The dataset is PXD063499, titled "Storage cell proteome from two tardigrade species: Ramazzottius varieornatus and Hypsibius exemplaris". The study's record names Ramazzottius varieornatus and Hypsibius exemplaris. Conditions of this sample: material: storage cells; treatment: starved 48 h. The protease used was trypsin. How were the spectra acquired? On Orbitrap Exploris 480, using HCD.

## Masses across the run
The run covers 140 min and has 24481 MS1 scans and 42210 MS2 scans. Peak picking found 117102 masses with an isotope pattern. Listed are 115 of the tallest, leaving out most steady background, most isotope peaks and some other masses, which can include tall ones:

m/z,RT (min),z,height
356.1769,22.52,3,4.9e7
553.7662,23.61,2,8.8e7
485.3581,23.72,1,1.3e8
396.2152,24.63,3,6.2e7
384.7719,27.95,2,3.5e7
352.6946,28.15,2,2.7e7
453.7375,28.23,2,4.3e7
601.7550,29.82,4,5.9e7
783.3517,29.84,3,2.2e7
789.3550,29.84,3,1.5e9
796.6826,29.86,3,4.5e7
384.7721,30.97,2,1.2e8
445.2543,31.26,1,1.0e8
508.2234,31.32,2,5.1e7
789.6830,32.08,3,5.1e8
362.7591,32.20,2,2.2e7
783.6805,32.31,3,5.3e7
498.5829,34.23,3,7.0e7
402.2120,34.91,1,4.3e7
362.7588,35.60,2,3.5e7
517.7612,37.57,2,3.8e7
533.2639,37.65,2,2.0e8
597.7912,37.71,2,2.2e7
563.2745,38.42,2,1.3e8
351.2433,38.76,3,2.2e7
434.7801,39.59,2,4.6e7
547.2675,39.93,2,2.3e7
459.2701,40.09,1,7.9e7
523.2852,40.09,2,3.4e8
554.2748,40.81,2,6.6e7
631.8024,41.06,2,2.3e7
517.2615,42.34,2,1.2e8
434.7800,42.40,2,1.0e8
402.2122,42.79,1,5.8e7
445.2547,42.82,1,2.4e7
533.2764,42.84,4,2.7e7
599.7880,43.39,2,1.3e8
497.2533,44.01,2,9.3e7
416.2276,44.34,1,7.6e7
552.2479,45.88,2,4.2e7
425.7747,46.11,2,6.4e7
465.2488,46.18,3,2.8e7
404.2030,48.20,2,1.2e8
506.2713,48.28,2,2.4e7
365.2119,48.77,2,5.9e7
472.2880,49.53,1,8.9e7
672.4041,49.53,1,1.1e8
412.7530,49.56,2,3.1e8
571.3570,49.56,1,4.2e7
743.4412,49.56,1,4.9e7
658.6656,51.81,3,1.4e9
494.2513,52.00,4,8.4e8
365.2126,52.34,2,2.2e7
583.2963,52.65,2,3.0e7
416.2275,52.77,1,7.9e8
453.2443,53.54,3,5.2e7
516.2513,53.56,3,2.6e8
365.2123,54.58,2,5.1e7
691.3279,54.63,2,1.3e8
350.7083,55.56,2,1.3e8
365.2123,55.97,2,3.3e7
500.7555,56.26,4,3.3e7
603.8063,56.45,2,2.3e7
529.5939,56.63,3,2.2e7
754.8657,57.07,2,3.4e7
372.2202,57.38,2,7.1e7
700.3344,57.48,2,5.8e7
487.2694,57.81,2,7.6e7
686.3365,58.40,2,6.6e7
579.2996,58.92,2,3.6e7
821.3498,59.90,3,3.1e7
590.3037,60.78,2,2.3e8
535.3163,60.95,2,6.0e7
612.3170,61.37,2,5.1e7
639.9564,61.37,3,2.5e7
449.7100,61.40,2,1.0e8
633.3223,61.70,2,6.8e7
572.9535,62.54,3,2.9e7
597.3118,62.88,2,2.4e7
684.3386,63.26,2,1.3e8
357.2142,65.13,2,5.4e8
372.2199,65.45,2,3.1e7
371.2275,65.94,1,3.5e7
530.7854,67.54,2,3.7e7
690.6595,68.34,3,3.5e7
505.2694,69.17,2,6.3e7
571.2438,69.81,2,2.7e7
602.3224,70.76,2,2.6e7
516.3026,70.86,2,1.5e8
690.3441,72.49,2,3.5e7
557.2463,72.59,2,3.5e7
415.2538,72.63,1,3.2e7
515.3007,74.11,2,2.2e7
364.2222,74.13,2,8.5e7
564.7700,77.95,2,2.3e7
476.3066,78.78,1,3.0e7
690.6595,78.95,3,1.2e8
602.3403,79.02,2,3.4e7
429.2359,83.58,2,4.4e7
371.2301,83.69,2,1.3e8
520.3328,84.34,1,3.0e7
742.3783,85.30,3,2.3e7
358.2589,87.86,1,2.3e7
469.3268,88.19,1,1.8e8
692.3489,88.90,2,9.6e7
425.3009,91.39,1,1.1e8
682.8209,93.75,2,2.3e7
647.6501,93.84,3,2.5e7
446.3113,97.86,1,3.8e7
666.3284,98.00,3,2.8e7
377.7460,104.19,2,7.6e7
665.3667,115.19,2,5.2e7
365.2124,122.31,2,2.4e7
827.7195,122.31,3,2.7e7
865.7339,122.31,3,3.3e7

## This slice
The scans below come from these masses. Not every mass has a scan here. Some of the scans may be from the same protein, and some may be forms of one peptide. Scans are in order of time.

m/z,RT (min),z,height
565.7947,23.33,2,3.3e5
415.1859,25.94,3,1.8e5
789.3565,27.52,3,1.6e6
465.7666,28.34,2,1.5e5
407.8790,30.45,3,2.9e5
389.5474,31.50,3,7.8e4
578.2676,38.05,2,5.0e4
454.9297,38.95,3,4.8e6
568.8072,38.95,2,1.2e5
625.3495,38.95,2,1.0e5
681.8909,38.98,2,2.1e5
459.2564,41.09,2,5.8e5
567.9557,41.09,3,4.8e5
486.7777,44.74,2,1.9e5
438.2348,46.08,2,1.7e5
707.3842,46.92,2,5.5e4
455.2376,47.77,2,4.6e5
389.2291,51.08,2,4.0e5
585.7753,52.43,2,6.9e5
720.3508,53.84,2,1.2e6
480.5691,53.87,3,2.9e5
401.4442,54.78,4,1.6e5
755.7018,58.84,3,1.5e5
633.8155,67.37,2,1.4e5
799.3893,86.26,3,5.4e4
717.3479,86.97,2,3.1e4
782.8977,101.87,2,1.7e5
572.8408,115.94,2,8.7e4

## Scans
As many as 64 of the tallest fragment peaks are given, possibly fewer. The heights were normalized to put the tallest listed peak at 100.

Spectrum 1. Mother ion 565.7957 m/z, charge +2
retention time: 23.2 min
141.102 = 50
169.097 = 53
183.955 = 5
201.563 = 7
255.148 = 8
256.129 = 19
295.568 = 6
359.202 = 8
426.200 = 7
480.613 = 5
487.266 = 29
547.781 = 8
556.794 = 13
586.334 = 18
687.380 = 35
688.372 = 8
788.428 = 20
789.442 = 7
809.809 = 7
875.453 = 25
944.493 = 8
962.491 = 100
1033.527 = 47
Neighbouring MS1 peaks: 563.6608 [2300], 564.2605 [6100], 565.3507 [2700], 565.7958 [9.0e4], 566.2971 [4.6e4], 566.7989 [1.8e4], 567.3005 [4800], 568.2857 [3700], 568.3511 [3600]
Top hit: PASSTTVGASPR (0.99)
Annotated peaks: 141.102 [a2], 169.097 [b2], 255.148 [y2-NH3], 256.129 [b3], 359.202 [y3], 426.200 [b5-H2O], 487.266 [y5], 556.794 [parent-H2O(2+)], 586.334 [y6], 687.380 [y7], 788.428 [y8], 875.453 [y9], 962.491 [y10], 1033.527 [y11]

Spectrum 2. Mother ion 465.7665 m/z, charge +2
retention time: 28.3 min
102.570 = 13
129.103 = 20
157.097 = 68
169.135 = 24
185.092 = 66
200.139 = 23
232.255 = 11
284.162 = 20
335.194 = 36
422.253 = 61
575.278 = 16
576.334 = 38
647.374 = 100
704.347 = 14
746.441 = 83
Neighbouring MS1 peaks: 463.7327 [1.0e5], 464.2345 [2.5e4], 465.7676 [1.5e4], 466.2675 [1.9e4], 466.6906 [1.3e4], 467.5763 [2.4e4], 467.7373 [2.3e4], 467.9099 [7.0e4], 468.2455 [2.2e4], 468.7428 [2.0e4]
Top hit: SPVAIQSTK (0.99)
Annotated peaks: 129.103 [y1-H2O], 157.097 [a2], 185.092 [b2], 284.162 [b3], 335.194 [y3], 422.253 [y8(2+)], 576.334 [y5], 647.374 [y6], 746.441 [y7]

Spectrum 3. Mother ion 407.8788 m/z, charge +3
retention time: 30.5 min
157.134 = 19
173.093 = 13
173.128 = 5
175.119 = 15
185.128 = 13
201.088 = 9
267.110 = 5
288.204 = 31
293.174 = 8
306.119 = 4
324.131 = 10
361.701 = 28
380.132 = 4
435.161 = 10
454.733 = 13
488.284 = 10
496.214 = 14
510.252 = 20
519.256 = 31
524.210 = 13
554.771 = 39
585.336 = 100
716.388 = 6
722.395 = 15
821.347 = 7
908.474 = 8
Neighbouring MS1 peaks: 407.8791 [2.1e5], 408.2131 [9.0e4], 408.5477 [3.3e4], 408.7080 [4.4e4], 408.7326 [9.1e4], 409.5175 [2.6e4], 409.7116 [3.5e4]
Top hit: IAEGEHPAEIR (0.99)
Annotated peaks: 157.134 [a2], 173.093 [internal AE-CO], 175.119 [y1], 185.128 [b2], 201.088 [internal AE], 267.110 [internal EH], 288.204 [y2], 293.174 [y5(2+)], 306.119 [internal GEH-H2O], 324.131 [internal GEH], 361.701 [y6(2+)], 454.733 [y8(2+)], 488.284 [y4], 510.252 [y9-H2O(2+)], 519.256 [y9(2+)], 554.771 [y10(2+)], 585.336 [y5], 722.395 [y6]

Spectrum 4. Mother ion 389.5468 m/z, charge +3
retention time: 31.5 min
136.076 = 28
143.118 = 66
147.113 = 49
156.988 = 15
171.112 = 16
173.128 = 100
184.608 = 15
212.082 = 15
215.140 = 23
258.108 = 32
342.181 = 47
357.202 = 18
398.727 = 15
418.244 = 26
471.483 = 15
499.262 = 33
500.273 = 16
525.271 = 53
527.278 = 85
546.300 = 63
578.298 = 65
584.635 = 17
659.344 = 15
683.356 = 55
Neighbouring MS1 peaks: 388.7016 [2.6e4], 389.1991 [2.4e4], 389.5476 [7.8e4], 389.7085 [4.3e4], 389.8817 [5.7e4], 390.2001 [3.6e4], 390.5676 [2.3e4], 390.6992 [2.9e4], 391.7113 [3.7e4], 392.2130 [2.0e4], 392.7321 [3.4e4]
Top hit: LGAELHQATAR (0.95)
Annotated peaks: 143.118 [a2], 171.112 [b2], 258.108 [internal GAE], 342.181 [y6(2+)], 398.727 [y7(2+)], 418.244 [y4], 527.278 [y10(2+)], 546.300 [y5], 683.356 [y6]

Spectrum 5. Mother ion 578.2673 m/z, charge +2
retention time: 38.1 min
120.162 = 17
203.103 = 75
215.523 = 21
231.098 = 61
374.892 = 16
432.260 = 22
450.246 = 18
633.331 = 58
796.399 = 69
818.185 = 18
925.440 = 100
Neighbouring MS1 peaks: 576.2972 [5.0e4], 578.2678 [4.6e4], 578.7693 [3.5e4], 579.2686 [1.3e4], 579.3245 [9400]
Top hit: TEEYSNSLGR (0.90)
Annotated peaks: 203.103 [a2], 231.098 [b2], 432.260 [y4], 633.331 [y6], 796.399 [y7], 925.440 [y8]

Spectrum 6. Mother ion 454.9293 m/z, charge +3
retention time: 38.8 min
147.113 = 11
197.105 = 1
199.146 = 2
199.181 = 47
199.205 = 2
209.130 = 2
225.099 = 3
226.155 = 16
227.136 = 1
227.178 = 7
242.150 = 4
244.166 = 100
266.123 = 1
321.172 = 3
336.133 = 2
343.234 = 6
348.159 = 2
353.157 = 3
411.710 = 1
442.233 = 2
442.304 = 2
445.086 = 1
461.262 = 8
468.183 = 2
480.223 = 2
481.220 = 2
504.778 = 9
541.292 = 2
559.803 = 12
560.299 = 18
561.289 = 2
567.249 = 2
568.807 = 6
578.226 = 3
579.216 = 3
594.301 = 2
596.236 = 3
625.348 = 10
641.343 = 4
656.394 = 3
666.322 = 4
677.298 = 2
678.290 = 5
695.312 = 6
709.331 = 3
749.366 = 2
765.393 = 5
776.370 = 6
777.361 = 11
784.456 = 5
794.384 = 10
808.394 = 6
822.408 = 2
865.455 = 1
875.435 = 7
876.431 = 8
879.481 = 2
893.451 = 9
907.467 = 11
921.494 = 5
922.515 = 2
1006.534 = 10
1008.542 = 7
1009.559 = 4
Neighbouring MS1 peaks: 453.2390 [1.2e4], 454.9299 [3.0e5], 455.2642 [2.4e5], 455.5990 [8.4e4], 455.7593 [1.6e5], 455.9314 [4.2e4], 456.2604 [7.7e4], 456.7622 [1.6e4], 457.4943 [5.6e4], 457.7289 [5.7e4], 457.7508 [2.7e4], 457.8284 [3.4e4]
Top hit: IIQSHQDVVVPK (0.99)
Annotated peaks: 147.113 [y1], 197.105 [internal SH-CO], 199.146 [internal VV], 199.181 [a2], 225.099 [internal SH], 226.155 [y2-H2O], 227.136 [y2-NH3], 227.178 [b2], 242.150 [internal IQ], 244.166 [y2], 266.123 [internal HQ], 343.234 [y3], 353.157 [internal QSH], 411.710 [b7(2+)], 442.233 [internal QDVV], 442.304 [y4], 461.262 [y8(2+)], 468.183 [internal SHQD], 480.223 [internal HQDV], 504.778 [y9(2+)], 559.803 [y10-H2O(2+)], 560.299 [y10-NH3(2+)], 568.807 [y10(2+)], 625.348 [y11(2+)], 656.394 [y6], 784.456 [y7], 822.408 [b7], 1008.542 [y9]

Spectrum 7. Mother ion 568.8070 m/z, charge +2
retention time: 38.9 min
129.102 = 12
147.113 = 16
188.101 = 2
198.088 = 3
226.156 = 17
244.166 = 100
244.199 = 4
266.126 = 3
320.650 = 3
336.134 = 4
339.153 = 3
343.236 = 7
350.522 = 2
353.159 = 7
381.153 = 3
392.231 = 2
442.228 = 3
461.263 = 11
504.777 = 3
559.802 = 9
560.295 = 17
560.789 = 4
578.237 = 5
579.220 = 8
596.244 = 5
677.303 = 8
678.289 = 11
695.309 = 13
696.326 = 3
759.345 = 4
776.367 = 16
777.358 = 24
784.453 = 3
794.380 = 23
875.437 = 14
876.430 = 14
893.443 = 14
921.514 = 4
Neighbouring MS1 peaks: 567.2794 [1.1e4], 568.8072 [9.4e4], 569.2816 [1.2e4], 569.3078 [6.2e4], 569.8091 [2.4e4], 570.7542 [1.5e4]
Compared with scan 6, this peptide measures about 226.17 Da lighter. The two peak together, so the shorter may have broken off the longer in the ion source. Shared peaks include that scan's y1, y2, y3, y7, y8(2+) and y9(2+). Moved by the same mass: that scan's b7 to 596.244 (b5 here).
Top hit: QSHQDVVVPK (0.99)
Annotated peaks: 129.102 [y1-H2O], 147.113 [y1], 188.101 [a2], 198.088 [b2-H2O], 226.156 [y2-H2O], 244.166 [y2], 266.126 [internal HQ], 336.134 [b3-NH3], 339.153 [b6-H2O(2+)], 343.236 [y3], 353.159 [b3], 381.153 [internal HQD], 442.228 [internal QDVV], 461.263 [y8(2+)], 504.777 [y9(2+)], 559.802 [parent-H2O(2+)], 560.295 [parent-NH3(2+)], 578.237 [b5-H2O], 579.220 [b5-NH3], 596.244 [b5], 677.303 [b6-H2O], 678.289 [b6-NH3], 695.309 [b6], 776.367 [b7-H2O], 777.358 [b7-NH3], 784.453 [y7], 794.380 [b7], 875.437 [b8-H2O], 876.430 [b8-NH3], 893.443 [b8], 921.514 [y8]

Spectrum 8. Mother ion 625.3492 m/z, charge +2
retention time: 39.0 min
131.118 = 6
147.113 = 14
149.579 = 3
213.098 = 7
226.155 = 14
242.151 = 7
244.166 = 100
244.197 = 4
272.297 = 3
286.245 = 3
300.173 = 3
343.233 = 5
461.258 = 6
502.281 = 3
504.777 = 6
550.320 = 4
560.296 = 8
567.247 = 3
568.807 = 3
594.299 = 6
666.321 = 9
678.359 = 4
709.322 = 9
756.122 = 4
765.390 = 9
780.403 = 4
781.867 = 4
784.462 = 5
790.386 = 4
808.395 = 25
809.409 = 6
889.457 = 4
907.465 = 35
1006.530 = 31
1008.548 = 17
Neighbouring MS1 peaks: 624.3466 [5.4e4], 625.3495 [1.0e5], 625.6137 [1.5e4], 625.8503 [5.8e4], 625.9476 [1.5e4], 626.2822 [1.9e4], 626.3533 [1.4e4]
Relative to scan 6, the neutral mass is about 113.08 Da lighter. The two peak together, so the shorter may have broken off the longer in the ion source. The peaks in common include scan 6's y1, y2, y3, y7, y8(2+), y9, y9(2+) and y10(2+). Moved by the same mass: that scan's b7 to 709.322 (b6 here).
Top hit: IQSHQDVVVPK (0.99)
Annotated peaks: 147.113 [y1], 226.155 [y2-H2O], 242.151 [b2], 244.166 [y2], 343.233 [y3], 461.258 [y8(2+)], 504.777 [y9(2+)], 560.296 [y10-NH3(2+)], 568.807 [y10(2+)], 594.299 [b5], 709.322 [b6], 780.403 [a7], 784.462 [y7], 790.386 [b7-H2O], 808.395 [b7], 889.457 [b8-H2O], 907.465 [b8], 1006.530 [b9], 1008.548 [y9]

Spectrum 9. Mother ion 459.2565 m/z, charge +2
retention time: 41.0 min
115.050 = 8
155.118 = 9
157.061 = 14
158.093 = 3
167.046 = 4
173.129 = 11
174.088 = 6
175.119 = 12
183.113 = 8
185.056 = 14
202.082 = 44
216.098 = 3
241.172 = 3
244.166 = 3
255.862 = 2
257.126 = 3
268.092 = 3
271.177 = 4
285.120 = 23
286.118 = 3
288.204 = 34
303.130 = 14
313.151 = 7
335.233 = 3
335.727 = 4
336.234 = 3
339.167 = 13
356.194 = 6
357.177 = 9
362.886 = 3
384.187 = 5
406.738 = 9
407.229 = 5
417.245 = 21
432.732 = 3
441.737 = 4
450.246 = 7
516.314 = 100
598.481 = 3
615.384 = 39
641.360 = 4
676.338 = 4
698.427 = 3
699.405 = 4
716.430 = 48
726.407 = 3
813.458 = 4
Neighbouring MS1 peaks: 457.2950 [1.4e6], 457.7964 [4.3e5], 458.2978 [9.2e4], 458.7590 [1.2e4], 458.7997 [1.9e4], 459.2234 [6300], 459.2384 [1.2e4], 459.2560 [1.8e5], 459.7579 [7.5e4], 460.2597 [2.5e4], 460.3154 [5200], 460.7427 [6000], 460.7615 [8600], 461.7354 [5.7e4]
Top hit: SNTVVEIR (0.99)
Annotated peaks: 158.093 [y1-NH3], 174.088 [a2], 175.119 [y1], 185.056 [b2-NH3], 202.082 [b2], 216.098 [internal NT], 271.177 [y2-NH3], 285.120 [b3-H2O], 288.204 [y2], 303.130 [b3], 384.187 [b4-H2O], 406.738 [y7-H2O(2+)], 407.229 [y7-NH3(2+)], 417.245 [y3], 450.246 [parent-H2O(2+)], 516.314 [y4], 615.384 [y5], 699.405 [y6-NH3], 716.430 [y6]

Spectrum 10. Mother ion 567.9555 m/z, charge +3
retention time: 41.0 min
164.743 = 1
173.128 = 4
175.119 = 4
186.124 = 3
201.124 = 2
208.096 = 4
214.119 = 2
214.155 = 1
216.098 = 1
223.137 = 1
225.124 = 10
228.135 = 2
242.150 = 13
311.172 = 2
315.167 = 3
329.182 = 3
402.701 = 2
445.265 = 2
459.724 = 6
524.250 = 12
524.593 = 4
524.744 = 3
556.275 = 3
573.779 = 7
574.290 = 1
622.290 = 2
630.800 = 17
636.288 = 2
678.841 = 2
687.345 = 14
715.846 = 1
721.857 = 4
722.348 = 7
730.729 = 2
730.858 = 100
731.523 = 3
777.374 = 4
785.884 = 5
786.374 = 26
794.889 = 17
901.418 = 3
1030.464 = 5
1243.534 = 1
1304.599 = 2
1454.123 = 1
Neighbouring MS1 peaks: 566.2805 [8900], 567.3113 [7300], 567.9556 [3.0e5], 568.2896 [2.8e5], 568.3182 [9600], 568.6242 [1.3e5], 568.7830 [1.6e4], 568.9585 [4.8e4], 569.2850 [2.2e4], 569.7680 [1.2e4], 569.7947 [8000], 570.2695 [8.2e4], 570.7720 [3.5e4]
Top hit: LQSINVENTEENRR (0.99)
Annotated peaks: 173.128 [internal SI-CO], 175.119 [y1], 186.124 [internal NV-CO], 201.124 [internal SI], 214.119 [internal NV], 214.155 [a2], 216.098 [internal QS], 223.137 [y3(2+)], 225.124 [b2-NH3], 228.135 [internal IN], 242.150 [b2], 311.172 [b3-H2O], 315.167 [internal SIN], 329.182 [b3], 402.701 [y6(2+)], 445.265 [y3], 459.724 [y7(2+)], 524.250 [y8(2+)], 573.779 [y9(2+)], 622.290 [y10-NH3(2+)], 630.800 [y10(2+)], 687.345 [y11(2+)], 721.857 [y12-H2O(2+)], 722.348 [y12-NH3(2+)], 730.858 [y12(2+)], 785.884 [y13-H2O(2+)], 794.889 [y13(2+)], 901.418 [y7-NH3], 1030.464 [y8-NH3]

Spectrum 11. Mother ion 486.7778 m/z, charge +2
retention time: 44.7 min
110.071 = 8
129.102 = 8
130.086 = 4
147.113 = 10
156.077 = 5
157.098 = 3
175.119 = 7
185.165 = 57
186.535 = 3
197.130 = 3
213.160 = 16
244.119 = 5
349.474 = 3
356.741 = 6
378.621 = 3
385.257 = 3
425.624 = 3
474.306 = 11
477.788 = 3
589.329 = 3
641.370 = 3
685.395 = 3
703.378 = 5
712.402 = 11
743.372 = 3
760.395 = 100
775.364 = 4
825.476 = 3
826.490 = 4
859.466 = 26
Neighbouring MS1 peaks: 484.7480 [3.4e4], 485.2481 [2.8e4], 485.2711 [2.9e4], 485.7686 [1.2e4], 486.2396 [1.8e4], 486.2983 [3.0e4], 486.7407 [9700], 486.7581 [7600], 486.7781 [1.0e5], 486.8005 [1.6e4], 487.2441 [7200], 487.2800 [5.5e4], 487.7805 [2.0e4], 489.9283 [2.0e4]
Top hit: IVGNDSLVR (0.99)
Annotated peaks: 129.102 [internal VG-CO], 157.098 [internal VG], 175.119 [y1], 185.165 [a2], 213.160 [b2], 474.306 [y4], 589.329 [y5], 703.378 [y6], 743.372 [y7-NH3], 760.395 [y7], 859.466 [y8]

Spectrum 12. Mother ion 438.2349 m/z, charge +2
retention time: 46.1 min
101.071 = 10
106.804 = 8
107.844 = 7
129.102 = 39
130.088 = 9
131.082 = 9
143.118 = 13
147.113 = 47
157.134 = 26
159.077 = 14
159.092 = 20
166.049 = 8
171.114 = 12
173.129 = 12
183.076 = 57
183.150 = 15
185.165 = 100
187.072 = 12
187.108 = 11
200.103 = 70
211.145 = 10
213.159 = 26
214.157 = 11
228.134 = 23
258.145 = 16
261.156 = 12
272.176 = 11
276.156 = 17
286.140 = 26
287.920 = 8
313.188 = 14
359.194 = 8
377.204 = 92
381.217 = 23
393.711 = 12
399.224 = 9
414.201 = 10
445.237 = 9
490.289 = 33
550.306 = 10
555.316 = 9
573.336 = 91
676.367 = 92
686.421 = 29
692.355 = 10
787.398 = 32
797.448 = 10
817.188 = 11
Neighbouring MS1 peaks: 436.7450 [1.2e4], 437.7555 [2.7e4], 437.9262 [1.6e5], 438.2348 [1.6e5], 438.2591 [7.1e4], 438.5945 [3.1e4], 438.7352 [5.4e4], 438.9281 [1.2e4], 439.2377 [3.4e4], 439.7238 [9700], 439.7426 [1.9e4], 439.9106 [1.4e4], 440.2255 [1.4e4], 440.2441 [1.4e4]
Top hit: AQWITEK (0.98)
Annotated peaks: 101.071 [imm(Q)], 129.102 [y1-H2O], 130.088 [y1-NH3], 147.113 [y1], 159.092 [imm(W)], 183.076 [b2-NH3], 200.103 [b2], 258.145 [y2-H2O], 276.156 [y2], 359.194 [y3-H2O], 377.204 [y3], 393.711 [y6-H2O(2+)], 490.289 [y4], 676.367 [y5], 787.398 [y6-NH3]

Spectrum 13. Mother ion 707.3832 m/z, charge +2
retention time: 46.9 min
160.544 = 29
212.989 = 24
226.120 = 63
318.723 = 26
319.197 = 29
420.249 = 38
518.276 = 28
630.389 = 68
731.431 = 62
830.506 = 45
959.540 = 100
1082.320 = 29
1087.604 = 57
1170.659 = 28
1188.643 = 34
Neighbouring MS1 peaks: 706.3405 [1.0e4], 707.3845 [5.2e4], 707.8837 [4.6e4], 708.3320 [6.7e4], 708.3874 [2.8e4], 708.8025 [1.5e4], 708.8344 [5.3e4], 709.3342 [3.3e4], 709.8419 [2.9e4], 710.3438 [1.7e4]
Top hit: GPATQEVTPITTAK (0.99)
Annotated peaks: 226.120 [b3], 319.197 [y3], 420.249 [y4], 630.389 [y6], 731.431 [y7], 830.506 [y8], 959.540 [y9], 1087.604 [y10], 1170.659 [y11-H2O], 1188.643 [y11]

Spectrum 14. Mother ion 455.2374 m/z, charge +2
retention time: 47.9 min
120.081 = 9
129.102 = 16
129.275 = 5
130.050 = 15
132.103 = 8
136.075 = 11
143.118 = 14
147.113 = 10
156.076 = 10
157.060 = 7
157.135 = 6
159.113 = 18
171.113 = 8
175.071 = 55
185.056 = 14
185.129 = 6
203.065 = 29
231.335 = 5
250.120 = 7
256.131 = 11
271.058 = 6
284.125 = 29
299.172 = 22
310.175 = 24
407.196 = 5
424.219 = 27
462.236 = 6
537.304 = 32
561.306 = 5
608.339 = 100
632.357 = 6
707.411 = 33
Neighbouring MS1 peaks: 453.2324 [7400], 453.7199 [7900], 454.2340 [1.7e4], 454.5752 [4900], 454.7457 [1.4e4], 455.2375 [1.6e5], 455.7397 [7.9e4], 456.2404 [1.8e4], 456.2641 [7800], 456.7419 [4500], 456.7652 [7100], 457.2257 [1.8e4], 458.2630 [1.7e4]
Top hit: DSVALNYK (0.99)
Annotated peaks: 129.102 [y1-H2O], 136.075 [imm(Y)], 143.118 [internal VA-CO], 147.113 [y1], 157.135 [internal AL-CO], 171.113 [internal VA], 175.071 [a2], 185.056 [b2-H2O], 185.129 [internal AL], 203.065 [b2], 284.125 [b3-H2O], 299.172 [internal ALN], 310.175 [y2], 407.196 [y3-NH3], 424.219 [y3], 462.236 [internal ALNY], 537.304 [y4], 608.339 [y5], 707.411 [y6]

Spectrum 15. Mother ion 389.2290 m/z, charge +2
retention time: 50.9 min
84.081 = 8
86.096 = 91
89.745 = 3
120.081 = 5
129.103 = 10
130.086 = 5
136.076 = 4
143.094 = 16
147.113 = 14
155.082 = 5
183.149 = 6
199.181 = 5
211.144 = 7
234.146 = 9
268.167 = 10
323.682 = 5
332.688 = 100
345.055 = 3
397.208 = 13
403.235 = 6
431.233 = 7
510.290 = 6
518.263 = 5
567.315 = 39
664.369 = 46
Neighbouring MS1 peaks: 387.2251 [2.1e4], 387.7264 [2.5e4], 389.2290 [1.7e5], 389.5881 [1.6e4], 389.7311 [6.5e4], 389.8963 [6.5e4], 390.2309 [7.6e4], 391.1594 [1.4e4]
Top hit: LPGLYSK (0.99)
Annotated peaks: 84.081 [imm(K-NH3)], 86.096 [imm(L/I)], 129.103 [y1-H2O], 130.086 [y1-NH3], 136.076 [imm(Y)], 147.113 [y1], 155.082 [internal PG], 183.149 [a2], 211.144 [b2], 234.146 [y2], 268.167 [b3], 323.682 [y6-H2O(2+)], 332.688 [y6(2+)], 397.208 [y3], 431.233 [internal PGLY], 510.290 [y4], 518.263 [internal PGLYS], 567.315 [y5], 664.369 [y6]

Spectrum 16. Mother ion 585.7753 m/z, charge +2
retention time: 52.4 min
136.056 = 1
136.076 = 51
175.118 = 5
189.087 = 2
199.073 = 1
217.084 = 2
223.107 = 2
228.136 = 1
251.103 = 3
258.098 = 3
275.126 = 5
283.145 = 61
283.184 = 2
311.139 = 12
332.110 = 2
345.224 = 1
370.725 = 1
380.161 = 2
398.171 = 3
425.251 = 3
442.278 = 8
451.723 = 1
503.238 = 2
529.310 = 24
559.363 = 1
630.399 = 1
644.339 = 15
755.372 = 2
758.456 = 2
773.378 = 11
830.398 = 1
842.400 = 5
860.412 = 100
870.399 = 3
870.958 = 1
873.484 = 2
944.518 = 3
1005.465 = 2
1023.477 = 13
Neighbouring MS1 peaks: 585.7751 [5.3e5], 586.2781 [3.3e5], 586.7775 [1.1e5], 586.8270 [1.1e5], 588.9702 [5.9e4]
Top hit: FYSEDSPGIR (0.99)
Annotated peaks: 136.076 [imm(Y)], 175.118 [y1], 189.087 [internal SE-CO], 199.073 [internal SE-H2O], 217.084 [internal SE], 223.107 [internal YS-CO], 251.103 [internal YS], 283.145 [a2], 311.139 [b2], 332.110 [internal SED], 345.224 [y3], 380.161 [b3-H2O], 398.171 [b3], 425.251 [y4-NH3], 442.278 [y4], 503.238 [y9-H2O(2+)], 529.310 [y5], 644.339 [y6], 755.372 [y7-H2O], 773.378 [y7], 842.400 [y8-H2O], 860.412 [y8], 1005.465 [y9-H2O], 1023.477 [y9]

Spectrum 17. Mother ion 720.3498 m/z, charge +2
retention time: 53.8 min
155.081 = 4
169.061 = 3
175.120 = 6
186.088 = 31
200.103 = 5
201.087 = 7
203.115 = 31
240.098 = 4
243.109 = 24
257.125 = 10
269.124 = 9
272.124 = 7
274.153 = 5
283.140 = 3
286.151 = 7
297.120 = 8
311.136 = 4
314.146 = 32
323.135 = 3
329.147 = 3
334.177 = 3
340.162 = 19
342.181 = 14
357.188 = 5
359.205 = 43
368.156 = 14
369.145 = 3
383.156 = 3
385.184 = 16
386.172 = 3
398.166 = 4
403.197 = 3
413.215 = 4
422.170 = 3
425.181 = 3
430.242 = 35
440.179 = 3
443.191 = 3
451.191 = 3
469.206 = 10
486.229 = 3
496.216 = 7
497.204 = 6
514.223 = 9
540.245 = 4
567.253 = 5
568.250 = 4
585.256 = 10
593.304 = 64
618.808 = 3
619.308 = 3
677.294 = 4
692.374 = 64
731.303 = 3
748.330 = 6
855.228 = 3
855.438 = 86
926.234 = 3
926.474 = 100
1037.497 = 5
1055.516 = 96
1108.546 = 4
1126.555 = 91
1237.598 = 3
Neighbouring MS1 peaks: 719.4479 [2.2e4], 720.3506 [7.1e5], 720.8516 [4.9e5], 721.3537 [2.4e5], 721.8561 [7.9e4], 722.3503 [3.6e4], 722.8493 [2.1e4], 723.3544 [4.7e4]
Top hit: AGGQAEAYVYAPSR (0.99)
Annotated peaks: 175.120 [y1], 186.088 [b3], 200.103 [internal QA], 201.087 [internal AE], 243.109 [internal GGQ], 257.125 [internal GQA], 272.124 [internal AEA], 286.151 [a4], 297.120 [b4-NH3], 311.136 [internal QAE-H2O], 314.146 [b4], 329.147 [internal QAE], 334.177 [internal AYV], 342.181 [y3-NH3], 357.188 [a5], 359.205 [y3], 368.156 [b5-NH3], 385.184 [b5], 413.215 [y4-NH3], 430.242 [y4], 486.229 [a6], 496.216 [b6-H2O], 497.204 [b6-NH3], 514.223 [b6], 567.253 [b7-H2O], 593.304 [y5], 618.808 [y11-H2O(2+)], 619.308 [y11-H2O(2+) M+1], 692.374 [y6], 731.303 [b8-NH3], 748.330 [b8], 855.438 [y7], 926.474 [y8], 1037.497 [y9-H2O], 1055.516 [y9], 1108.546 [y10-H2O], 1126.555 [y10], 1237.598 [y11-NH3]

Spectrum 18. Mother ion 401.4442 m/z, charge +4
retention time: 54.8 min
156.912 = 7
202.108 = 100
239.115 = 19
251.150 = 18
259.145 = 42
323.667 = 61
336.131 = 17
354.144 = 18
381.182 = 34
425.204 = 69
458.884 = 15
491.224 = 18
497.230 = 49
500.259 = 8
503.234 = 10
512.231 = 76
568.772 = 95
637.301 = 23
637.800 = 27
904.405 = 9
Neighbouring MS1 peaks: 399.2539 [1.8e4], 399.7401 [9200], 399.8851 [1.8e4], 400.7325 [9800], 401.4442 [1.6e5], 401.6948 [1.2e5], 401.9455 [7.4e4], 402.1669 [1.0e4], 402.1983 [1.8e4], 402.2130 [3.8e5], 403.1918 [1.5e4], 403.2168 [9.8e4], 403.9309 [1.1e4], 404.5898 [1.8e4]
Top hit: IDTHLFDDEGRER (0.99)
Annotated peaks: 239.115 [internal TH], 251.150 [internal HL], 259.145 [y4(2+)], 323.667 [y5(2+)], 336.131 [internal DTH-H2O], 354.144 [internal DTH], 381.182 [y6(2+)], 425.204 [y10(3+)], 458.884 [y11(3+)], 497.230 [y12(3+)], 500.259 [y4-NH3], 512.231 [y8(2+)], 568.772 [y9(2+)], 637.301 [y10(2+)], 637.800 [y10(2+) M+1]

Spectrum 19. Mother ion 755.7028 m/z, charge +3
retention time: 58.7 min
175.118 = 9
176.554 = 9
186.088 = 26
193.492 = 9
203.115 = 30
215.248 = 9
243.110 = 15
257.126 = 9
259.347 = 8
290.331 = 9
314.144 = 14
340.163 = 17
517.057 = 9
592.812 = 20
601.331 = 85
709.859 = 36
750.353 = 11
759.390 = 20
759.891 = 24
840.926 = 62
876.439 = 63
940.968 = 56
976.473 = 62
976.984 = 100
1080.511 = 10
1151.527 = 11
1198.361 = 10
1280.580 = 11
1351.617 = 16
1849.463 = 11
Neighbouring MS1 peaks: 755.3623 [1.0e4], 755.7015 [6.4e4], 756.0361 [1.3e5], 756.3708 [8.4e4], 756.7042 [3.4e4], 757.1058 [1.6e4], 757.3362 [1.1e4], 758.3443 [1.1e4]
Against scan 17, this peptide measures about 825.40 Da heavier. Recurring here: scan 17's b3, b4 and y1.
Top hit: AGGQAEAYVYAPSRQDPSIER (0.99)
Annotated peaks: 175.118 [y1], 186.088 [b3], 243.110 [internal GGQ], 257.126 [internal GQA], 314.144 [b4], 592.812 [y10(2+)], 601.331 [y5], 709.859 [y12(2+)], 759.390 [y13(2+)], 759.891 [y13(2+) M+1], 840.926 [y14(2+)], 876.439 [y15(2+)], 940.968 [y16(2+)], 976.473 [y17(2+)]

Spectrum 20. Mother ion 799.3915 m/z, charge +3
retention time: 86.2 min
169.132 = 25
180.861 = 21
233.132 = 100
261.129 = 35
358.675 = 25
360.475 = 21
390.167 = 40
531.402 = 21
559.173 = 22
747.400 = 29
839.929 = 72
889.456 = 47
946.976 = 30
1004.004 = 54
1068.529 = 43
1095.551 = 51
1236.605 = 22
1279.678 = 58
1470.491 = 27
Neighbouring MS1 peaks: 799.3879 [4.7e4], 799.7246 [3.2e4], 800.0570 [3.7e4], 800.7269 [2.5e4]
Top hit: M(ox)LENDVADNVAIGDHGAADILAR (0.90)
Annotated peaks: 233.132 [a2], 261.129 [b2], 390.167 [b3], 839.929 [y17(2+)], 889.456 [y18(2+)], 946.976 [y19(2+)], 1004.004 [y20(2+)], 1068.529 [y21(2+)], 1095.551 [y11], 1279.678 [y13]

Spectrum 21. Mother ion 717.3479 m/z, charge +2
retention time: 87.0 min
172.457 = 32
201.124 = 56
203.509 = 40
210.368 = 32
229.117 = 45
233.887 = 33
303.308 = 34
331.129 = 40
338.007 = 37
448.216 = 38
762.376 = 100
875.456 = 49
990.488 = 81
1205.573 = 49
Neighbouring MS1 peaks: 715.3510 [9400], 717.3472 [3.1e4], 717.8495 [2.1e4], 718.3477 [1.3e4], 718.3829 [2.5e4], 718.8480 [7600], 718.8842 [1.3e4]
Top hit: DLSQDLSQVESGR (0.90)
Annotated peaks: 201.124 [a2], 229.117 [b2], 448.216 [y4], 762.376 [y7], 875.456 [y8], 990.488 [y9], 1205.573 [y11]

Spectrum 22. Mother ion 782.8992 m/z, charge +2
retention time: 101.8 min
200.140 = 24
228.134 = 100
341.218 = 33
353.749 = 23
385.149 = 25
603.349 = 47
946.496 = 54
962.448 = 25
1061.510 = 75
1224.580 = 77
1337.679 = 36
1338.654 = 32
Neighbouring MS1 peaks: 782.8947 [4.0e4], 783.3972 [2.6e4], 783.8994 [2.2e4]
Top hit: INLYDDIDSEVLR (0.90)
Annotated peaks: 200.140 [a2], 228.134 [b2], 341.218 [b3], 603.349 [y5], 946.496 [y8], 962.448 [b8], 1061.510 [y9], 1224.580 [y10], 1337.679 [y11]

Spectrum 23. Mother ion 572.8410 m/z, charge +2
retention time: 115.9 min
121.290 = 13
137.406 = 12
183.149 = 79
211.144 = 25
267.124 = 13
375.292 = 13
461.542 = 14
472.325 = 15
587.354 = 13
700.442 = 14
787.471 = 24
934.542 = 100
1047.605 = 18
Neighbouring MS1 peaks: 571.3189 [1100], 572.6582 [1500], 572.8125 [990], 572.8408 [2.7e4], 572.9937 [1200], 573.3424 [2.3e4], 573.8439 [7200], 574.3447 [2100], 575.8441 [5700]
Top hit: PIFSLDAILR (0.99)
Annotated peaks: 183.149 [a2], 211.144 [b2], 472.325 [y4], 587.354 [y5], 700.442 [y6], 787.471 [y7], 934.542 [y8]

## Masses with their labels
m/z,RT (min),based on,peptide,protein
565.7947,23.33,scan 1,PASSTTVGASPR,Uncharacterized protein (A0A1W0WUS8)
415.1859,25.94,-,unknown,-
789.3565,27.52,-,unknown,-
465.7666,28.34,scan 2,SPVAIQSTK,"Delta(3,5)-Delta(2,4)-dienoyl-CoA isomerase, mitochondrial (A0A1W0XB33)"
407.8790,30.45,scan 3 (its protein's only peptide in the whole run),IAEGEHPAEIR,dolichyl-diphosphooligosaccharide--protein glycotransferase (A0A1W0XES3) (rests on one peptide)
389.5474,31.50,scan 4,LGAELHQATAR,E3 SUMO-protein ligase RanBP2 (A0A1W0WDG6)
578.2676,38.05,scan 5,TEEYSNSLGR,E3 SUMO-protein ligase RanBP2 (A0A1W0WDG6)
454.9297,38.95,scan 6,IIQSHQDVVVPK,Large ribosomal subunit protein uL6 (A0A9X6NH59)
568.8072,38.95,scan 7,QSHQDVVVPK,Large ribosomal subunit protein uL6 (A0A9X6NH59)
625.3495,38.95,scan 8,IQSHQDVVVPK,Large ribosomal subunit protein uL6 (A0A9X6NH59)
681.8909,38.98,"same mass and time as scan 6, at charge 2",IIQSHQDVVVPK,Large ribosomal subunit protein uL6 (A0A9X6NH59)
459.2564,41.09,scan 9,SNTVVEIR,Large ribosomal subunit protein uL6 (A0A9X6NH59)
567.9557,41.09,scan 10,LQSINVENTEENRR,Fructose-bisphosphate aldolase (A0A1D1VR71)
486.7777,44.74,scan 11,IVGNDSLVR,"Delta(3,5)-Delta(2,4)-dienoyl-CoA isomerase, mitochondrial (A0A1W0XB33)"
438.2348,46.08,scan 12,AQWITEK,Fructose-bisphosphate aldolase (A0A1D1VR71)
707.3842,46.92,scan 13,GPATQEVTPITTAK,E3 SUMO-protein ligase RanBP2 (A0A1W0WDG6)
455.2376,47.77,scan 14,DSVALNYK,Polysaccharide lyase 14 domain-containing protein (A0A9X6NI21)
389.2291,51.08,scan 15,LPGLYSK,Polysaccharide lyase 14 domain-containing protein (A0A9X6NI21)
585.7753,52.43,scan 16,FYSEDSPGIR,Uncharacterized protein (A0A1W0WUS8)
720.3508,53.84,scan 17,AGGQAEAYVYAPSR,Polysaccharide lyase 14 domain-containing protein (A0A9X6NI21)
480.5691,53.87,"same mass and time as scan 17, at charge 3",AGGQAEAYVYAPSR,Polysaccharide lyase 14 domain-containing protein (A0A9X6NI21)
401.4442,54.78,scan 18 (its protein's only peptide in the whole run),IDTHLFDDEGRER,Uncharacterized protein (A0A1D1UES0) (rests on one peptide)
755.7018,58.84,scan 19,AGGQAEAYVYAPSRQDPSIER,Polysaccharide lyase 14 domain-containing protein (A0A9X6NI21)
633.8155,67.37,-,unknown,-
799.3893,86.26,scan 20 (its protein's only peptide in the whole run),M(ox)LENDVADNVAIGDHGAADILAR,Methylthioribose-1-phosphate isomerase (A0A9X6RK02) (rests on one peptide)
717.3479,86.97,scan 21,DLSQDLSQVESGR,E3 SUMO-protein ligase RanBP2 (A0A1W0WDG6)
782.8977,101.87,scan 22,INLYDDIDSEVLR,"ATP synthase F(1) complex subunit gamma, mitochondrial (A0A1W0X6F6)"
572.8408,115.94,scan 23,PIFSLDAILR,"ATP synthase F(1) complex subunit gamma, mitochondrial (A0A1W0X6F6)"

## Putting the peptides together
- Scans 1 and 16: 2 peptides of Uncharacterized protein (BV898_07024, A0A1W0WUS8). These scans cover residues 117-128 and 177-186 of its 240 residues.
- Scans 2 and 11: 2 peptides of Delta(3,5)-Delta(2,4)-dienoyl-CoA isomerase, mitochondrial (BV898_01299, A0A1W0XB33). These scans cover residues 221-229 and 274-282 of its 334 residues.
- Scans 4, 5, 13 and 21: 4 peptides of E3 SUMO-protein ligase RanBP2 (BV898_12602, A0A1W0WDG6). These scans cover residues 110-122, 189-199, 231-240 and 324-337 of its 1364 residues.
- Scans 6, 7, 8 and 9: 4 peptides of Large ribosomal subunit protein uL6 (BV898_17134, A0A9X6NH59). These scans cover residues 65-76 and 168-175 of its 250 residues.
- Scans 10 and 12: 2 peptides of Fructose-bisphosphate aldolase (RvY_13880, A0A1D1VR71, Ramazzottius varieornatus). These scans cover residues 53-66 and 215-221 of its 377 residues.
- Scans 14, 15, 17 and 19: 4 peptides of Polysaccharide lyase 14 domain-containing protein (BV898_19089, A0A9X6NI21). These scans cover residues 119-126, 141-147 and 169-189 of its 297 residues.
- Scans 22 and 23: 2 peptides of ATP synthase F(1) complex subunit gamma, mitochondrial (BV898_02880, A0A1W0X6F6). These scans cover residues 197-206 and 210-222 of its 292 residues.